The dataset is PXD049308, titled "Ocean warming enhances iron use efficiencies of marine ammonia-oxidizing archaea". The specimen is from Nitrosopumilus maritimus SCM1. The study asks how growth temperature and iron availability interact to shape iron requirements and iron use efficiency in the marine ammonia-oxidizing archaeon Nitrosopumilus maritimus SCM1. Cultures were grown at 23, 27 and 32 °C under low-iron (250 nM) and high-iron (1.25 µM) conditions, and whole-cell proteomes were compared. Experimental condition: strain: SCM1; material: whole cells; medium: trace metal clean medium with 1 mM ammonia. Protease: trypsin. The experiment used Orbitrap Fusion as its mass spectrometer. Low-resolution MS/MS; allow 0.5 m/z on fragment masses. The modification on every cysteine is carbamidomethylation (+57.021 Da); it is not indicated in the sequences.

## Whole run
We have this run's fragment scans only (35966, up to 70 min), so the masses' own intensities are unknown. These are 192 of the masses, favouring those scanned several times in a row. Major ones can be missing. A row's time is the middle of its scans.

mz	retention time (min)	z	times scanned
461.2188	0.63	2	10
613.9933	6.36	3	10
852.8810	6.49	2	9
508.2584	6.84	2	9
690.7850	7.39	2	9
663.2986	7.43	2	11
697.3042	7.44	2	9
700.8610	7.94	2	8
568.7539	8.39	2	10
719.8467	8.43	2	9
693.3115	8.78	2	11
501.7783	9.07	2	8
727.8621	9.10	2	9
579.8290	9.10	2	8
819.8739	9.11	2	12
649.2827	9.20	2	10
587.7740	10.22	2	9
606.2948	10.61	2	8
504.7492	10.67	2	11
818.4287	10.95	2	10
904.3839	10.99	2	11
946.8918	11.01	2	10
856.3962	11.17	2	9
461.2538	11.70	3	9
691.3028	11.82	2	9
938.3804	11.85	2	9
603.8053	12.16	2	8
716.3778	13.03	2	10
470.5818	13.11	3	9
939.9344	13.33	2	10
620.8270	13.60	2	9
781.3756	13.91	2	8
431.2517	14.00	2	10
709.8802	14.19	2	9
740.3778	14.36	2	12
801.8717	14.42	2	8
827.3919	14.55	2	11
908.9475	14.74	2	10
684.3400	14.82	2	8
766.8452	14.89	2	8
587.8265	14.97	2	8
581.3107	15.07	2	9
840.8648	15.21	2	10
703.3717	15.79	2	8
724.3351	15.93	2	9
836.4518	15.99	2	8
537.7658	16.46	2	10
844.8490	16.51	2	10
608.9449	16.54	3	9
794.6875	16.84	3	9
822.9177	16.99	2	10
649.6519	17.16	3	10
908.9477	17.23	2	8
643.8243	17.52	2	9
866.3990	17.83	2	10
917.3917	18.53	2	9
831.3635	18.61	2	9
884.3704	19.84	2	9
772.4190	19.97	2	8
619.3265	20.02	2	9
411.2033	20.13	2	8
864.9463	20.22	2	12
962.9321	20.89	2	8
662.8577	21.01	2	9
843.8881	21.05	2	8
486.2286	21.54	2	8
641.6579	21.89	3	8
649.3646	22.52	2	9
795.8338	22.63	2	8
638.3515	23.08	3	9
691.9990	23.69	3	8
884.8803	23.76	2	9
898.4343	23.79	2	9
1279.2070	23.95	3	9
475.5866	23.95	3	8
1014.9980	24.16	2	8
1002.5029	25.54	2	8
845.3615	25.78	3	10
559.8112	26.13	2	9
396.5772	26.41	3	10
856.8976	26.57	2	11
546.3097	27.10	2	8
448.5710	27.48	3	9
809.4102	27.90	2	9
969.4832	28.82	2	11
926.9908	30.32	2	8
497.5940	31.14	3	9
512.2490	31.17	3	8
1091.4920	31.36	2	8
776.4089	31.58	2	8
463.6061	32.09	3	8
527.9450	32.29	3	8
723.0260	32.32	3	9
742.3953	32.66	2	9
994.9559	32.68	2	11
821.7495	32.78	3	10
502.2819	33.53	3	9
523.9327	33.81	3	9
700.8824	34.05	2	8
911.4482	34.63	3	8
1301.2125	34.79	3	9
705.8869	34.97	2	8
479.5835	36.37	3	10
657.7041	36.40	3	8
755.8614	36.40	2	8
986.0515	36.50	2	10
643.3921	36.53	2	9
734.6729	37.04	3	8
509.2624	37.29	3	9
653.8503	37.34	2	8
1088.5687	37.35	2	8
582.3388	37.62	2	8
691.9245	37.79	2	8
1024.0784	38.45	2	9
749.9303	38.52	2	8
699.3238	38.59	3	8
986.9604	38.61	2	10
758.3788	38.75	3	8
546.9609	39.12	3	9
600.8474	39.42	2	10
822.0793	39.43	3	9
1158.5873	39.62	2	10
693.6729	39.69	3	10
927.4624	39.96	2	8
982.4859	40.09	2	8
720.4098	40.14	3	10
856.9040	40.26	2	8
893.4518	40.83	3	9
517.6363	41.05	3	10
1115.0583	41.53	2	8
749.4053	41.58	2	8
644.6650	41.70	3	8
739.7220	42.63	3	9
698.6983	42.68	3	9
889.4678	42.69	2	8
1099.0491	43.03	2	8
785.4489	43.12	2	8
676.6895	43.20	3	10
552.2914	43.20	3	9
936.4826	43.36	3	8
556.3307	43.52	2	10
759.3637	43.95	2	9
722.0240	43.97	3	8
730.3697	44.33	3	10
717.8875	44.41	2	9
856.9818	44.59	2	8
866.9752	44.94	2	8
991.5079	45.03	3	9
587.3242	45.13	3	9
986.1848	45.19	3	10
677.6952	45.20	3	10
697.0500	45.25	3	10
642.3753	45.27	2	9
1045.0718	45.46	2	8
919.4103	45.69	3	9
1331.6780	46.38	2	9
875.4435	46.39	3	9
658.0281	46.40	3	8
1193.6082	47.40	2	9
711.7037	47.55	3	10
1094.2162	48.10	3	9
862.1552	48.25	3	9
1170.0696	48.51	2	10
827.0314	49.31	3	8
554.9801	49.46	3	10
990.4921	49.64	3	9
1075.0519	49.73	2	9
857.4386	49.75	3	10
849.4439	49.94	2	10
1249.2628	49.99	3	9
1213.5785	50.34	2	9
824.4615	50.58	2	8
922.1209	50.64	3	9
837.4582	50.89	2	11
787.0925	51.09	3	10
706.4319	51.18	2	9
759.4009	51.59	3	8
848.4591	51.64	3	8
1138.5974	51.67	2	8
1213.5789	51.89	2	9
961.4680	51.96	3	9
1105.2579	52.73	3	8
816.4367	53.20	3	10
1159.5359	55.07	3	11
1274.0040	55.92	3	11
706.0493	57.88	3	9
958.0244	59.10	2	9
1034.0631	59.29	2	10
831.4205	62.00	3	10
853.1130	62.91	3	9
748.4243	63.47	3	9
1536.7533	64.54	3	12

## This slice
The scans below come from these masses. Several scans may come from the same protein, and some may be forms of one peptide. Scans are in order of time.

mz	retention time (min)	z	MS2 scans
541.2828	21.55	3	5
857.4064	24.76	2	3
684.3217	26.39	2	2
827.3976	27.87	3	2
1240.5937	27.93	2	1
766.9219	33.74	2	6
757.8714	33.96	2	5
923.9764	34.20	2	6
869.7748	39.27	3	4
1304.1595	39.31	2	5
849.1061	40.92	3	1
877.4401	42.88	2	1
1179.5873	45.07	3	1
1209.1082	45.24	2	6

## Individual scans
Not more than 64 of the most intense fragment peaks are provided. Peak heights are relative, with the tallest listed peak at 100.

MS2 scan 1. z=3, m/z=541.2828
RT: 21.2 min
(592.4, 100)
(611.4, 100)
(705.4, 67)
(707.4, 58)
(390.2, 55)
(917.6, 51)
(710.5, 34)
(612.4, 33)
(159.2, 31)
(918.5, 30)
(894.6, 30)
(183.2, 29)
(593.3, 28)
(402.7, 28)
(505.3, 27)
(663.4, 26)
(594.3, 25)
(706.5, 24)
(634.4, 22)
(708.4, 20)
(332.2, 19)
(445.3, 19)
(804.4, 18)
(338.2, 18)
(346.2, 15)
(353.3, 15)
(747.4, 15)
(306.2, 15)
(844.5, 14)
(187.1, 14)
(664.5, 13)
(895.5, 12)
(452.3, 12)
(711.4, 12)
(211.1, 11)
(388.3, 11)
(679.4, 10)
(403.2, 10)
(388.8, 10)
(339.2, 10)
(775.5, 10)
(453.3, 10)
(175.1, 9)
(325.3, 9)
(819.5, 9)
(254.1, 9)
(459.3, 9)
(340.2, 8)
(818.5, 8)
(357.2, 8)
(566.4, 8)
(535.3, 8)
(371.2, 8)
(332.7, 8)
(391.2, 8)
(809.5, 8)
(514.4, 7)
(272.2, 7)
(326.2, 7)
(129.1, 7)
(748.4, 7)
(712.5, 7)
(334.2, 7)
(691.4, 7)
Peak identities:
y6 592.4
y7 705.4
b7 707.4
y4 390.2
b9 917.6
b9 iso1 918.5
y6 iso1 593.3
b8^2 402.7
y5 505.3
y7 iso1 706.5
b7 iso1 708.4
b8 804.4
y7^2 353.3
a7 679.4
y1 175.1
b9^2 459.3
y8 818.5
y4 iso1 391.2
Best candidate: IGNDHGIPIISDGGTR, probability 99%

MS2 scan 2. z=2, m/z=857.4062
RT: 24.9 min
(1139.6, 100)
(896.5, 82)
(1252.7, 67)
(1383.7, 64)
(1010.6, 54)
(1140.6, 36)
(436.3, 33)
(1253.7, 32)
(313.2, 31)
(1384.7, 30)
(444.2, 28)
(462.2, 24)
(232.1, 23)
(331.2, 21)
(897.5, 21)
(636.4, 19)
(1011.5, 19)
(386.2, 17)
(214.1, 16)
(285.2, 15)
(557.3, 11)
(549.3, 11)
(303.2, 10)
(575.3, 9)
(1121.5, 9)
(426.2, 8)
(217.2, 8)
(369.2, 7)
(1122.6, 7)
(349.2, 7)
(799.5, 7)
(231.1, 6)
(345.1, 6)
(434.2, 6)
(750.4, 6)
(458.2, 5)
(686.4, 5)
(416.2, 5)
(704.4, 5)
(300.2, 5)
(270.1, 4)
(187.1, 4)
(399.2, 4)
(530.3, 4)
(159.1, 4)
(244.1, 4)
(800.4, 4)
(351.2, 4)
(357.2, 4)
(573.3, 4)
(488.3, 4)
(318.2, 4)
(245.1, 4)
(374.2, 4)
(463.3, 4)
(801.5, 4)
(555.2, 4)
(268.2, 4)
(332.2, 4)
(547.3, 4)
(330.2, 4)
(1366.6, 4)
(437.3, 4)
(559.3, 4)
Peak identities:
y10 1139.6
y8 896.5
y11 1252.7
y12 1383.7
y9 1010.6
y10 iso1 1140.6
y4 436.3
y11 iso1 1253.7
b4-H2O 313.2
y12 iso1 1384.7
b5-H2O 444.2
b5 462.2
b3 232.1
b4 331.2
y6 636.4
y9 iso1 1011.5
b3-H2O 214.1
b6-H2O 557.3
y5 549.3
a4 303.2
b6 575.3
y10-H2O 1121.5
y3 349.2
y7 799.5
a5 434.2
b7-H2O 686.4
b7 704.4
y2-H2O 244.1
b5 iso1 463.3
a6 547.3
y12-NH3 1366.6
y4 iso1 437.3
Best candidate: SGSVMIENPYSISSDK, probability 99%

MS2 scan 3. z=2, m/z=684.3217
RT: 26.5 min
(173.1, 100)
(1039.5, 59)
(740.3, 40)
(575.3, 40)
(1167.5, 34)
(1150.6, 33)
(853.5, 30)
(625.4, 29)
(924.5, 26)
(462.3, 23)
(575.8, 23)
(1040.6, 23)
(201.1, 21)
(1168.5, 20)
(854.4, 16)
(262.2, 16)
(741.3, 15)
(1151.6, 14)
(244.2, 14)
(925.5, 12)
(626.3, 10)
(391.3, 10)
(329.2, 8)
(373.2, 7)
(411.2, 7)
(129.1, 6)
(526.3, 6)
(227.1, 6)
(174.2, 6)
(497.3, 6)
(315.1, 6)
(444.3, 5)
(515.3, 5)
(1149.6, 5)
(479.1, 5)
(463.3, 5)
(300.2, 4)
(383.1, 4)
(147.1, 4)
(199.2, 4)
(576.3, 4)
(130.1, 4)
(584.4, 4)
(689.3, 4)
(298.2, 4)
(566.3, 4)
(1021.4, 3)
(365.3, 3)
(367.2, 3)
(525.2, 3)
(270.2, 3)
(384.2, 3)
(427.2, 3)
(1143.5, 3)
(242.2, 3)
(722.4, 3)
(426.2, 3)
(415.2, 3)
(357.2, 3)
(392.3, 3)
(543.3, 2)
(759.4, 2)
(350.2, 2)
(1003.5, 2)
Peak identities:
a2 173.1
y9 1039.5
y6 740.3
y10-H2O^2 575.3
y10 1167.5
y10-NH3 1150.6
y7 853.5
y5 625.4
y8 924.5
y4 462.3
y9 iso1 1040.6
b2 201.1
y10 iso1 1168.5
y7 iso1 854.4
y2 262.2
y6 iso1 741.3
y10-NH3 iso1 1151.6
y2-H2O 244.2
y8 iso1 925.5
y5 iso1 626.3
y3 391.3
b3 329.2
y3-H2O 373.2
y1-H2O 129.1
b5-H2O 497.3
b5 515.3
y10-H2O 1149.6
y4 iso1 463.3
y1 147.1
y10^2 584.4
y9-H2O 1021.4
y6-H2O 722.4
b4-H2O 426.2
y3 iso1 392.3
Best candidate: SIQDALDYAEDK, probability 99%

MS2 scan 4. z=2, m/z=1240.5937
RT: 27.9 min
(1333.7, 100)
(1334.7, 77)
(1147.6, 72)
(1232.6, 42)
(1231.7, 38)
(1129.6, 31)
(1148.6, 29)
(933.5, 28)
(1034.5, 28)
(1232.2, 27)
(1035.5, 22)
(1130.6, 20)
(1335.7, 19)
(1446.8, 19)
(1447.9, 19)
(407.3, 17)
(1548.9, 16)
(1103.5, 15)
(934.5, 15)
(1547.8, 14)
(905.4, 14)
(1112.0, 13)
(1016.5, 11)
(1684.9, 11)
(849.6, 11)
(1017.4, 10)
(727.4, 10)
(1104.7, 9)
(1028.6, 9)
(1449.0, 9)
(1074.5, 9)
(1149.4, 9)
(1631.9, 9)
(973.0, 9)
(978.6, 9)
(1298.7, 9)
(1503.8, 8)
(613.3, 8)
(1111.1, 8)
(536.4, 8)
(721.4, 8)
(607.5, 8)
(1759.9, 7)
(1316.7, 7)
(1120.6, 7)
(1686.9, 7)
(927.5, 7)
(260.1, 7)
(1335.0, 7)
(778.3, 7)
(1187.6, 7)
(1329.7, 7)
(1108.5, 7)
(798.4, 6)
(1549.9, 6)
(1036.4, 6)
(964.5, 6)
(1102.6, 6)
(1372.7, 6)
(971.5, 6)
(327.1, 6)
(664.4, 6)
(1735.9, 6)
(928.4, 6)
Peak identities:
y11 1333.7
y11 iso1 1334.7
b11 1147.6
prec-H2O^2 1231.7
b11-H2O 1129.6
b11 iso1 1148.6
b9 933.5
b10 1034.5
b10 iso1 1035.5
b11-H2O iso1 1130.6
y12 1446.8
y12 iso1 1447.9
y3 407.3
y13 iso1 1548.9
b9 iso1 934.5
y13 1547.8
a9 905.4
y19^2 1112.0
b10-H2O 1016.5
y14 1684.9
y7 849.6
b15 1631.9
b18^2 973.0
b14 1503.8
b20^2 1111.1
y4 536.4
y6 721.4
y5 607.5
b16 1759.9
y11-NH3 1316.7
y2 260.1
b8-H2O 778.3
y9 1108.5
b13 1372.7
b4-H2O 327.1
Best candidate: SGLSYCGAHTIPQMQQNAEFIK, probability 99%

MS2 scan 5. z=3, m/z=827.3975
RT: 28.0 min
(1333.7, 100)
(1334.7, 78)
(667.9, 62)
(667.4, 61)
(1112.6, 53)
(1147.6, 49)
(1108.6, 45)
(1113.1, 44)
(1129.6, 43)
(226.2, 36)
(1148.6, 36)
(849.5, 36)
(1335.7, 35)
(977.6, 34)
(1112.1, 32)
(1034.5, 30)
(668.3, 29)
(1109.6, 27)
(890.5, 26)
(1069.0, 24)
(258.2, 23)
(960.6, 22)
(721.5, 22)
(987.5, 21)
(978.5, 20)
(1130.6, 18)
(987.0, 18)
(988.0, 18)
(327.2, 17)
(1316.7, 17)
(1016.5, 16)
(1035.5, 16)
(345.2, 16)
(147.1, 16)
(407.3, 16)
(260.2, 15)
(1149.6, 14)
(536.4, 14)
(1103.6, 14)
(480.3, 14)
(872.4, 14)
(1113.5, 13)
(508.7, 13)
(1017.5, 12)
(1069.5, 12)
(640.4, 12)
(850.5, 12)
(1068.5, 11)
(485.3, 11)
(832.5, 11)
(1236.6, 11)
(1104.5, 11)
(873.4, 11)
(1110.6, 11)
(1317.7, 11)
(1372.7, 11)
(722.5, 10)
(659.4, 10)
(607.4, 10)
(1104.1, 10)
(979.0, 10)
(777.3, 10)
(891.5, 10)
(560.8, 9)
Same neutral mass as scan 4, at another charge and at about the same time. The peaks in common include that scan's y3, y4, y5, y6, y7, y9, y11 and y19^2.
Peak identities:
y11 1333.7
y11 iso1 1334.7
y11^2 667.4
b11 1147.6
y9 1108.6
b11-H2O 1129.6
b11 iso1 1148.6
y7 849.5
y8 977.6
y19^2 1112.1
b10 1034.5
y9 iso1 1109.6
b3 258.2
y8-NH3 960.6
y6 721.5
y8 iso1 978.5
b11-H2O iso1 1130.6
y17^2 987.0
b4-H2O 327.2
y11-NH3 1316.7
b10-H2O 1016.5
b10 iso1 1035.5
b4 345.2
y1 147.1
y3 407.3
y2 260.2
y4 536.4
a5 480.3
b10-H2O iso1 1017.5
a6 640.4
y7 iso1 850.5
y18^2 1068.5
y7-NH3 832.5
y10 1236.6
y11-NH3 iso1 1317.7
b13 1372.7
y6 iso1 722.5
y5 607.4
Best candidate: SGLSYCGAHTIPQMQQNAEFIK, probability 99%

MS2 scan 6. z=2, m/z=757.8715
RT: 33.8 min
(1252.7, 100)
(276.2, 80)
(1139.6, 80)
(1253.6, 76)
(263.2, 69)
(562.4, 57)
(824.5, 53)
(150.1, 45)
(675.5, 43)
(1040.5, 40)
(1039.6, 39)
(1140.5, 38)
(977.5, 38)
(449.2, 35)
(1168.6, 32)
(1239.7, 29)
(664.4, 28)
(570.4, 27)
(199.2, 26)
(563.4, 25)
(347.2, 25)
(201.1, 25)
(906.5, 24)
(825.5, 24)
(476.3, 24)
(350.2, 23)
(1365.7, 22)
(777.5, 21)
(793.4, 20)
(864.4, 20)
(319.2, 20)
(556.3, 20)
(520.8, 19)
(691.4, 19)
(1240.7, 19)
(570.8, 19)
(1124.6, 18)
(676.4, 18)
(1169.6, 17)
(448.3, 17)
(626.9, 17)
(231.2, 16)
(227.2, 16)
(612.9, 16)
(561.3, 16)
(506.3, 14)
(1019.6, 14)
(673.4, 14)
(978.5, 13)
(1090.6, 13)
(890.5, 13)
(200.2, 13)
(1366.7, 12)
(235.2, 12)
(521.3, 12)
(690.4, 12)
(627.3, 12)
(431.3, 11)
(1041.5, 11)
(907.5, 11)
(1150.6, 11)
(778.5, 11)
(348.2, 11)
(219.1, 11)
Peak identities:
b12 1252.7
b3 276.2
b11 1139.6
b12 iso1 1253.6
y2 263.2
y7 824.5
y1 150.1
b10 1040.5
y9 1039.6
b11 iso1 1140.5
y10 1168.6
y11 1239.7
b11^2 570.4
b4 347.2
y7 iso1 825.5
b5 476.3
b13 1365.7
a4 319.2
b7 691.4
y11 iso1 1240.7
y10 iso1 1169.6
a5 448.3
b12^2 626.9
b7-H2O 673.4
b13 iso1 1366.7
b10 iso1 1041.5
y10-H2O 1150.6
Best candidate: AGFAESQPHDVLLM, probability 99%

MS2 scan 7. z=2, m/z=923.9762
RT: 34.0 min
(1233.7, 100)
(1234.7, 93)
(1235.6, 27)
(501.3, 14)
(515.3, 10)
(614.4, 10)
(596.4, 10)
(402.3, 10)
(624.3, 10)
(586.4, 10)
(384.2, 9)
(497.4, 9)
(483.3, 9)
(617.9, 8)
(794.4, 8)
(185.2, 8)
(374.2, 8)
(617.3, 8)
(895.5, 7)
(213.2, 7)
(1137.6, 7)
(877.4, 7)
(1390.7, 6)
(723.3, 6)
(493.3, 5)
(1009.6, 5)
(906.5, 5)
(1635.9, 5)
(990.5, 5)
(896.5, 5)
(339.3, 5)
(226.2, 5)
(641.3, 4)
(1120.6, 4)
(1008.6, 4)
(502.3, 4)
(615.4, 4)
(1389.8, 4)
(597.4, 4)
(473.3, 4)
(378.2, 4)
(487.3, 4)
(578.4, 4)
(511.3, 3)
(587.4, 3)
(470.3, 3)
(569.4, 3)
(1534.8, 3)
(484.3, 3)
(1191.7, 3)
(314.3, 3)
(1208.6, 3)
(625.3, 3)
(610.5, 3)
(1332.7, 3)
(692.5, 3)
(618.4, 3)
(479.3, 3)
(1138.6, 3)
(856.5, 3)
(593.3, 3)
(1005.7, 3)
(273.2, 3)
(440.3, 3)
Peak identities:
y11 1233.7
y11 iso1 1234.7
b6 515.3
b7 614.4
b7-H2O 596.4
y5 624.3
a7 586.4
b6-H2O 497.4
y7 794.4
a2 185.2
y11^2 617.3
y8 895.5
b2 213.2
y8-H2O 877.4
y6 723.3
y4 493.3
y9-H2O 990.5
y8 iso1 896.5
y9 1008.6
b7 iso1 615.4
y13 1389.8
y3 378.2
a6 487.3
b3 314.3
y5 iso1 625.3
y12 1332.7
b5-H2O 440.3
Best candidate: VITGSGVPQLTAVMDCAK, probability 99%

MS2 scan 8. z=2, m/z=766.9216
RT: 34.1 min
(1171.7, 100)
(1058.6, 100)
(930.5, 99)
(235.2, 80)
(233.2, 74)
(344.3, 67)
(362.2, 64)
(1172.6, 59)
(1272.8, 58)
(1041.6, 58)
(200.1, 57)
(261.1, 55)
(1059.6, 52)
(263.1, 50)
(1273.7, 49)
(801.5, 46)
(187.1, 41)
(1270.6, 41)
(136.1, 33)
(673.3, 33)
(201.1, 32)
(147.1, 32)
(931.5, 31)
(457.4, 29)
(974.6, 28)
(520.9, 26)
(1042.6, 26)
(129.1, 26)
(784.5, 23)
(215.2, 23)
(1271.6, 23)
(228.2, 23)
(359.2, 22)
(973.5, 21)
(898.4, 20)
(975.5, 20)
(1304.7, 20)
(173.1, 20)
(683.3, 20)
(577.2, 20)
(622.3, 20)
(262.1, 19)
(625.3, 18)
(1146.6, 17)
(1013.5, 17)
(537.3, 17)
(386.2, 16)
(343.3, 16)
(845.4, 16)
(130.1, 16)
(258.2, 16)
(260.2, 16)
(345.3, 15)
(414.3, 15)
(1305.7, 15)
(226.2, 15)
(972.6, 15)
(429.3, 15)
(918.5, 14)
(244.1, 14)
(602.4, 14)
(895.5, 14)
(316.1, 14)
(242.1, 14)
Peak identities:
y10 1171.7
y9 1058.6
y8 930.5
a2 233.2
b3-H2O 344.3
b3 362.2
y10 iso1 1172.6
y11 1272.8
b2 261.1
y9 iso1 1059.6
y7 801.5
y6 673.3
y1 147.1
b4-H2O 457.4
y9-H2O^2 520.9
y1-H2O 129.1
y7-NH3 784.5
y3 359.2
a10 1146.6
y2 260.2
b2-NH3 244.1
y5 602.4
y2-H2O 242.1
Best candidate: FLTIQEQANEVLK, probability 99%

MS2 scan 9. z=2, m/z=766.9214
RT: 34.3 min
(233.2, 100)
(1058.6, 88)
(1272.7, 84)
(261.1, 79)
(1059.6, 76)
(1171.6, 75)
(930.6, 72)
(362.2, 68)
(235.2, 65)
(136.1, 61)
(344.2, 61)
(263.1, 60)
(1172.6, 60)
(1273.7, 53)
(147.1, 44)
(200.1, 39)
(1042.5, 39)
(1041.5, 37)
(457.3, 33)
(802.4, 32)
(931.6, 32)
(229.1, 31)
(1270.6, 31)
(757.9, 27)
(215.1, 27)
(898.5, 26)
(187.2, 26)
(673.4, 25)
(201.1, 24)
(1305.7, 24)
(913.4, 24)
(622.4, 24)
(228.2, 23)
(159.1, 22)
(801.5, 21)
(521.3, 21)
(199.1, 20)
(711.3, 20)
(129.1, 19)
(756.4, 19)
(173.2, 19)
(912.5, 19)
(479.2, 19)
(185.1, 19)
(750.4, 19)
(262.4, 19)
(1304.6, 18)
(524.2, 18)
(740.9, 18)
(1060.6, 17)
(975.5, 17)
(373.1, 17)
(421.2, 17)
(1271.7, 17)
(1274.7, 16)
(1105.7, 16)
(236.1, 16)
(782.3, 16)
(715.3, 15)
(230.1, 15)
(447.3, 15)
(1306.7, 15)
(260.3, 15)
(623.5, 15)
Same precursor as scan 8 and at about the same time. Shared peaks include that scan's y1, y2, y6, y7, y8, y9, y10 and y11.
Peak identities:
a2 233.2
y9 1058.6
y11 1272.7
b2 261.1
y9 iso1 1059.6
y10 1171.6
y8 930.6
b3 362.2
b3-H2O 344.2
y10 iso1 1172.6
y1 147.1
prec-H2O^2 757.9
y6 673.4
b8-H2O or y8-NH3 913.4
y7 801.5
y1-H2O 129.1
y8-H2O 912.5
b6-NH3 715.3
a4 447.3
y2 260.3
Best candidate: FLTIQEQANEVLK, probability 99%

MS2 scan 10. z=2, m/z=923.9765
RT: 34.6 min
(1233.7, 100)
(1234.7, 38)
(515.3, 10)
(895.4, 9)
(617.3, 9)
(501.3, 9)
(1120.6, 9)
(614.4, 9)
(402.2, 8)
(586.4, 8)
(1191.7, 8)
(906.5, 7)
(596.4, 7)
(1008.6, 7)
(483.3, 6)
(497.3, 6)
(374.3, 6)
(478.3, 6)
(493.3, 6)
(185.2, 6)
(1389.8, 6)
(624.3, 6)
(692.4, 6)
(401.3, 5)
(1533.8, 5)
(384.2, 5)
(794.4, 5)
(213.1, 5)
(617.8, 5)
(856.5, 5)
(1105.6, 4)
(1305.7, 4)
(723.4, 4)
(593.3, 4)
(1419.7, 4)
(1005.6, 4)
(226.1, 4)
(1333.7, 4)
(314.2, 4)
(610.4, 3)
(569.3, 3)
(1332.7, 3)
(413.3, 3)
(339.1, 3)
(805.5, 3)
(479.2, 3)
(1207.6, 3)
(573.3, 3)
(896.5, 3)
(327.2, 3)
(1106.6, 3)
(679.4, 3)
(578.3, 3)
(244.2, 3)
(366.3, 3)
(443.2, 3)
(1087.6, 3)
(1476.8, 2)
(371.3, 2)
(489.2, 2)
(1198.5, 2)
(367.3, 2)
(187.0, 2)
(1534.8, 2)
The same precursor as scan 7. Shared peaks include scan 7's y6, y7, y8, y9, y11, y11^2, y12 and y13.
Peak identities:
y11 1233.7
y11 iso1 1234.7
b6 515.3
y8 895.4
y11^2 617.3
b7 614.4
a7 586.4
b7-H2O 596.4
y9 1008.6
b6-H2O 497.3
y4 493.3
a2 185.2
y13 1389.8
y5 624.3
y15 1533.8
y7 794.4
b2 213.1
y6 723.4
b3 314.2
y12 1332.7
y8 iso1 896.5
y14 1476.8
b4 371.3
y15 iso1 1534.8
Best candidate: VITGSGVPQLTAVMDCAK, probability 99%

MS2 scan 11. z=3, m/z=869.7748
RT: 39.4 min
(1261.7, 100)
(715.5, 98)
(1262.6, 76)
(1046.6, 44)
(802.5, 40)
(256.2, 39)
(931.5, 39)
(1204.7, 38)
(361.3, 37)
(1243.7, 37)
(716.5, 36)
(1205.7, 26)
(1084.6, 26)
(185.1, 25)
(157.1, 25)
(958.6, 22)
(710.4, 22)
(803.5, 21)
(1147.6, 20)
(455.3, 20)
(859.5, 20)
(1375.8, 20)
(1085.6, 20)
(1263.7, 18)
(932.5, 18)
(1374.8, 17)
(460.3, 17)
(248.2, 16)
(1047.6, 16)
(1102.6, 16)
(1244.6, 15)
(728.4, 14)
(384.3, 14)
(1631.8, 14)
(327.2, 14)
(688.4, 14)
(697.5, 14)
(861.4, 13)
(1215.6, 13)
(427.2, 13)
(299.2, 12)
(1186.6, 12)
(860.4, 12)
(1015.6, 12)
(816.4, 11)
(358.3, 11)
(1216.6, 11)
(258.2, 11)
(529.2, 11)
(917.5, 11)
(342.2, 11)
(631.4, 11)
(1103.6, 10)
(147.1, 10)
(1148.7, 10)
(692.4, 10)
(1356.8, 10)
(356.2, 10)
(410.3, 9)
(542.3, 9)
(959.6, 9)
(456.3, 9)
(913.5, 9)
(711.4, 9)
Peak identities:
y13 1261.7
y7 715.5
y13 iso1 1262.6
y10 1046.6
y8 802.5
b3 256.2
y9 931.5
y12 1204.7
y3 361.3
y7 iso1 716.5
y12 iso1 1205.7
b13-H2O 1084.6
b2 185.1
a2 157.1
b11 958.6
b9-H2O 710.4
y8 iso1 803.5
y11 1147.6
b6 455.3
b10 859.5
b13-H2O iso1 1085.6
y9 iso1 932.5
y14 1374.8
y4 460.3
y2 248.2
y10 iso1 1047.6
b13 1102.6
b9 728.4
b5 384.3
y17-H2O 1631.8
b4 327.2
y7-H2O 697.5
b14-H2O 1215.6
y12-H2O 1186.6
b10 iso1 860.4
b12 1015.6
y17-H2O^2 816.4
y7^2 358.3
b14-H2O iso1 1216.6
y13^2 631.4
b13 iso1 1103.6
y1 147.1
y11 iso1 1148.7
y14-H2O 1356.8
a5 356.2
b7 542.3
b11 iso1 959.6
y9-H2O 913.5
b9-H2O iso1 711.4
Best candidate: ALAAGASSVMVGSMLGGTDESPGTVLTK, probability 99%

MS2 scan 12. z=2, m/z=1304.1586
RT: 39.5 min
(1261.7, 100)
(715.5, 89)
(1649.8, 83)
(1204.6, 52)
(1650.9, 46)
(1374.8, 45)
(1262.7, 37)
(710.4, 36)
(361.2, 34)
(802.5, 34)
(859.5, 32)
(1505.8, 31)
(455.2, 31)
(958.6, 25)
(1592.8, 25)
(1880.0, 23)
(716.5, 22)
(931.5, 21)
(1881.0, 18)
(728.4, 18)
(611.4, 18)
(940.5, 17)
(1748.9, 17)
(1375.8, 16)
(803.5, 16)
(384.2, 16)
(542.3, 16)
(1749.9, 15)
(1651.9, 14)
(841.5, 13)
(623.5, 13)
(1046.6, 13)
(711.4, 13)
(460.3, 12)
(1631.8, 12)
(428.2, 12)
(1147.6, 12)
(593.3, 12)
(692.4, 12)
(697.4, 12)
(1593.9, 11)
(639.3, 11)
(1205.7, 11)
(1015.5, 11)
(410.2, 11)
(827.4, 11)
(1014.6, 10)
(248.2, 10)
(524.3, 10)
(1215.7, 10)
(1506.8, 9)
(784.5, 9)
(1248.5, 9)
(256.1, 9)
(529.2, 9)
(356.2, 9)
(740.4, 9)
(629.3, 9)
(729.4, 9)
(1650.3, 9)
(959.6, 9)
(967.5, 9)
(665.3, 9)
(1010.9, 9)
Same neutral mass as scan 11, in a different charge state and at about the same time. Recurring here: scan 11's y7, y8, y9, y10, y11, y12, y13 and y14.
Peak identities:
y13 1261.7
y7 715.5
y17 1649.8
y12 1204.6
y14 1374.8
y13 iso1 1262.7
b9-H2O 710.4
y3 361.2
y8 802.5
b10 859.5
y15 1505.8
b6 455.2
b11 958.6
y16 1592.8
y19 1880.0
y7 iso1 716.5
y9 931.5
y19 iso1 1881.0
b9 728.4
b8-H2O 611.4
b11-H2O 940.5
y18 1748.9
y14 iso1 1375.8
y8 iso1 803.5
b5 384.2
b7 542.3
y18 iso1 1749.9
b10-H2O 841.5
y10 1046.6
b9-H2O iso1 711.4
y4 460.3
y17-H2O 1631.8
y11 1147.6
y7-H2O 697.4
y16 iso1 1593.9
y12 iso1 1205.7
b12 1015.5
y2 248.2
b7-H2O 524.3
b14-H2O 1215.7
y15 iso1 1506.8
y8-H2O 784.5
b3 256.1
a5 356.2
b8 629.3
b9 iso1 729.4
b11 iso1 959.6
Best candidate: ALAAGASSVMVGSMLGGTDESPGTVLTK, probability 99%

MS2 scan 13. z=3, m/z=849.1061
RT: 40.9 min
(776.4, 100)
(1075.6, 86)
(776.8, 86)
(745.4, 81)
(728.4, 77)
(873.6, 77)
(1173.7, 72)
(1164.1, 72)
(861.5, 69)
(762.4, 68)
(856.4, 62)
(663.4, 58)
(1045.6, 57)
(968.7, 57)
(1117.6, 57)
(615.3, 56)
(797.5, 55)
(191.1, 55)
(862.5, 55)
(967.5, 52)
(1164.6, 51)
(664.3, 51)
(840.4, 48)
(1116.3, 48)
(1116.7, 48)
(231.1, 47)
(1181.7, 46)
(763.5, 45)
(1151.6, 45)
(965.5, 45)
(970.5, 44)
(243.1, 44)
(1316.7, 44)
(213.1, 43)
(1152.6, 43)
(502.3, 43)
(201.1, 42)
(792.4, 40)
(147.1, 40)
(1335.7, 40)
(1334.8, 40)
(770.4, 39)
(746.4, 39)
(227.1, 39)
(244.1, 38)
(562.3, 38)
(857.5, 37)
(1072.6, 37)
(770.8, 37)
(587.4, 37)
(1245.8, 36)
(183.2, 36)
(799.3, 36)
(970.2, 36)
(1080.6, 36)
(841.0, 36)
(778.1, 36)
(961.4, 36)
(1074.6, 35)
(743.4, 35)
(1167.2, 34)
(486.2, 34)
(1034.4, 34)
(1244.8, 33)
Peak identities:
y7 745.4
y8 873.6
y22^2 1173.7
y10 1045.6
y12^2 615.3
y11 1116.7
b12 1316.7
y1 147.1
y7 iso1 746.4
b8 961.4
b9 1074.6
Best candidate: KAFPDCELIAGNIATAQGAEDLIK, probability 90%

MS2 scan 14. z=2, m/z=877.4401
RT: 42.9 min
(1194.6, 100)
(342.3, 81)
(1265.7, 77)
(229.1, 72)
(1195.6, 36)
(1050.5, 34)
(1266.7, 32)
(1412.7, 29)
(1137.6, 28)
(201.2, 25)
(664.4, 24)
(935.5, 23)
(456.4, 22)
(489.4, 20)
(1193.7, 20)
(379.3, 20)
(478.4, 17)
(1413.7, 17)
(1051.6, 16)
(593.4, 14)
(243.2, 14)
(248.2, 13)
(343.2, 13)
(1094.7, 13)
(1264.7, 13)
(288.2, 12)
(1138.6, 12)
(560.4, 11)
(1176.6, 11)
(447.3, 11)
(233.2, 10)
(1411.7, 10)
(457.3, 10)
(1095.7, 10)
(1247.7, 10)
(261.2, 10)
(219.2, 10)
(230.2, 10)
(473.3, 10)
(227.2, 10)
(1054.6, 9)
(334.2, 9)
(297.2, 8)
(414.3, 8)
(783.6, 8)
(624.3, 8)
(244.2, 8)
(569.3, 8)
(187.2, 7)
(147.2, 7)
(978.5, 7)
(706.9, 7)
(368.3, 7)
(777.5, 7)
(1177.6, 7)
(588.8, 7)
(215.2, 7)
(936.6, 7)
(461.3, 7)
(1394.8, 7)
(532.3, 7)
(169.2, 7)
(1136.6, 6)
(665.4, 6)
Peak identities:
y12 1194.6
b3 342.3
y13 1265.7
b2 229.1
y12 iso1 1195.6
y10 1050.5
y13 iso1 1266.7
y14 1412.7
y11 1137.6
a2 201.2
y6 664.4
y9 935.5
b4 489.4
y3 379.3
y4 478.4
y14 iso1 1413.7
y10 iso1 1051.6
y5 593.4
y2 248.2
y11 iso1 1138.6
b5 560.4
y12-H2O 1176.6
y13-H2O 1247.7
y13-H2O^2 624.3
y11^2 569.3
y1 147.2
y14^2 706.9
y7 777.5
y12-H2O^2 588.8
y9 iso1 936.6
y14-H2O 1394.8
a5 532.3
y6 iso1 665.4
Best candidate: DLLFAGSN(+0.98)GTIADVMTK, probability 98%

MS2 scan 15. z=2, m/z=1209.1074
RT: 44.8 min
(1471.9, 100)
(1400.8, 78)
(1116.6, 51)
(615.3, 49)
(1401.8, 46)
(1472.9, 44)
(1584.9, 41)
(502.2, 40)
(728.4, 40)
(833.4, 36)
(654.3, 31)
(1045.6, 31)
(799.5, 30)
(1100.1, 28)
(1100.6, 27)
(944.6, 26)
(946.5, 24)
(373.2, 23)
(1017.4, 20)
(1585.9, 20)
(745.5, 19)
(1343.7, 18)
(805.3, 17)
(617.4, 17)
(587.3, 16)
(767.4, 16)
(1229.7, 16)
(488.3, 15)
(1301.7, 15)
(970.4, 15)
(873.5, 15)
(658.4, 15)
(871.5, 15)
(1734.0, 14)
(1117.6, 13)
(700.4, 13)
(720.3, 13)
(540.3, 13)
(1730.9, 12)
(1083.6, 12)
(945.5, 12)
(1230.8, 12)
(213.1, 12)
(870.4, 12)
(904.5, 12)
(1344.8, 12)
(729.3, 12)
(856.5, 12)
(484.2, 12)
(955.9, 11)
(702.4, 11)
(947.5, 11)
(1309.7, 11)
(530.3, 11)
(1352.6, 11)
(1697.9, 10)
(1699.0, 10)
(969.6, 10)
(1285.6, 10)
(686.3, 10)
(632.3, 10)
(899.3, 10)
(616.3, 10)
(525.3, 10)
Compared with scan 13, this peptide measures about 128.10 Da lighter. Recurring here: that scan's y7, y8, y10, y11 and y12^2. Moved by the same mass: scan 13's b8 to 833.4 (b7 here), b9 to 946.5 (b8 here).
Peak identities:
y15 1471.9
y14 1400.8
y11 1116.6
y12^2 615.3
y14 iso1 1401.8
y15 iso1 1472.9
y16 1584.9
y7-NH3 728.4
b7 833.4
y10 1045.6
y21^2 1100.1
y9 944.6
b8 946.5
y3 373.2
b9 1017.4
y16 iso1 1585.9
y7 745.5
y13 1343.7
a7 805.3
y5 617.4
y12 1229.7
y4 488.3
b12 1301.7
y8 873.5
y11 iso1 1117.6
b6 720.3
y9 iso1 945.5
y12 iso1 1230.8
y13 iso1 1344.8
y7-NH3 iso1 729.3
y8-NH3 856.5
b6-H2O 702.4
b8 iso1 947.5
y17 1697.9
y17 iso1 1699.0
Best candidate: AFPDCELIAGNIATAQGAEDLIK, probability 99%

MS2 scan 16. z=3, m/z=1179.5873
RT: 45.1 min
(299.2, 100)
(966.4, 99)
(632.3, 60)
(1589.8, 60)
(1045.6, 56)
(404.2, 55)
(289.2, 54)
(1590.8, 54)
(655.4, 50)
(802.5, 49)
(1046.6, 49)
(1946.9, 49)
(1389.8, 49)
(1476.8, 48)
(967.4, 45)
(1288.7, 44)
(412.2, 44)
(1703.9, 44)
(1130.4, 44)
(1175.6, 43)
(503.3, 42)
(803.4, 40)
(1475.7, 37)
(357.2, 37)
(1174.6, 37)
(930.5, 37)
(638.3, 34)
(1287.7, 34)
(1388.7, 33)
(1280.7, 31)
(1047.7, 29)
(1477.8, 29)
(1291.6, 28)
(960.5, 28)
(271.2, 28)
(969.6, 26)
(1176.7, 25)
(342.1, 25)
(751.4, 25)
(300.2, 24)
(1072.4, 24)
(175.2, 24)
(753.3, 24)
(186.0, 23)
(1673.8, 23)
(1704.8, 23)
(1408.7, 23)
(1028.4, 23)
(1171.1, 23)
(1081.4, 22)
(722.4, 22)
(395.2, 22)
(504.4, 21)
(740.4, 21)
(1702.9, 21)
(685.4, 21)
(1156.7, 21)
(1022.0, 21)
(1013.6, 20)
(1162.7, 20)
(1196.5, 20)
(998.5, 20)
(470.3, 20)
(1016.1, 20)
Peak identities:
b14-H2O 1388.7
a4 or b7^2 342.1
b8-H2O 751.4
y1 175.2
b20^3 685.4
a11 or y26-H2O^3 998.5
b10^2 470.3
Best candidate: QLAGGVRSGLSYCGAHTIPQMQQNAEFIKMSR picked at isotope +1, probability 40%

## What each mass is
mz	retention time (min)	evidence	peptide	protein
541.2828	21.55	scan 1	IGNDHGIPIISDGGTR	guaB
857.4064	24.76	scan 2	SGSVMIENPYSISSDK	guaB
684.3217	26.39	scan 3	SIQDALDYAEDK	guaB
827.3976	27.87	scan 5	SGLSYCGAHTIPQMQQNAEFIK	guaB
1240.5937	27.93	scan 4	SGLSYCGAHTIPQMQQNAEFIK	guaB
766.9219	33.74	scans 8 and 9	FLTIQEQANEVLK	guaB
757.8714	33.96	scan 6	AGFAESQPHDVLLM	guaB
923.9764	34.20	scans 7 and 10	VITGSGVPQLTAVMDCAK	guaB
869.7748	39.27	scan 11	ALAAGASSVMVGSMLGGTDESPGTVLTK	guaB
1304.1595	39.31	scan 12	ALAAGASSVMVGSMLGGTDESPGTVLTK	guaB
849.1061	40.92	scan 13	KAFPDCELIAGNIATAQGAEDLIK	guaB
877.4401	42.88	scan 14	DLLFAGSN(+0.98)GTIADVMTK	guaB
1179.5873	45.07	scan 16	QLAGGVRSGLSYCGAHTIPQMQQNAEFIKMSR picked at isotope +1 (only a guess)	guaB, if the peptide is right
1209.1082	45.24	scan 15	AFPDCELIAGNIATAQGAEDLIK	guaB

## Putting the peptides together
- Scans 1, 2, 3, 4, 5, 6, 7, 8, 9, 10, 11, 12, 13, 14 and 15: 11 peptides of Inosine-5'-monophosphate dehydrogenase (guaB, A9A5Y7). These scans cover residues 72-84, 88-115, 137-153, 262-285, 305-338, 346-373, 438-459 and 463-476 of its 476 residues. Scan 16 may belong here too.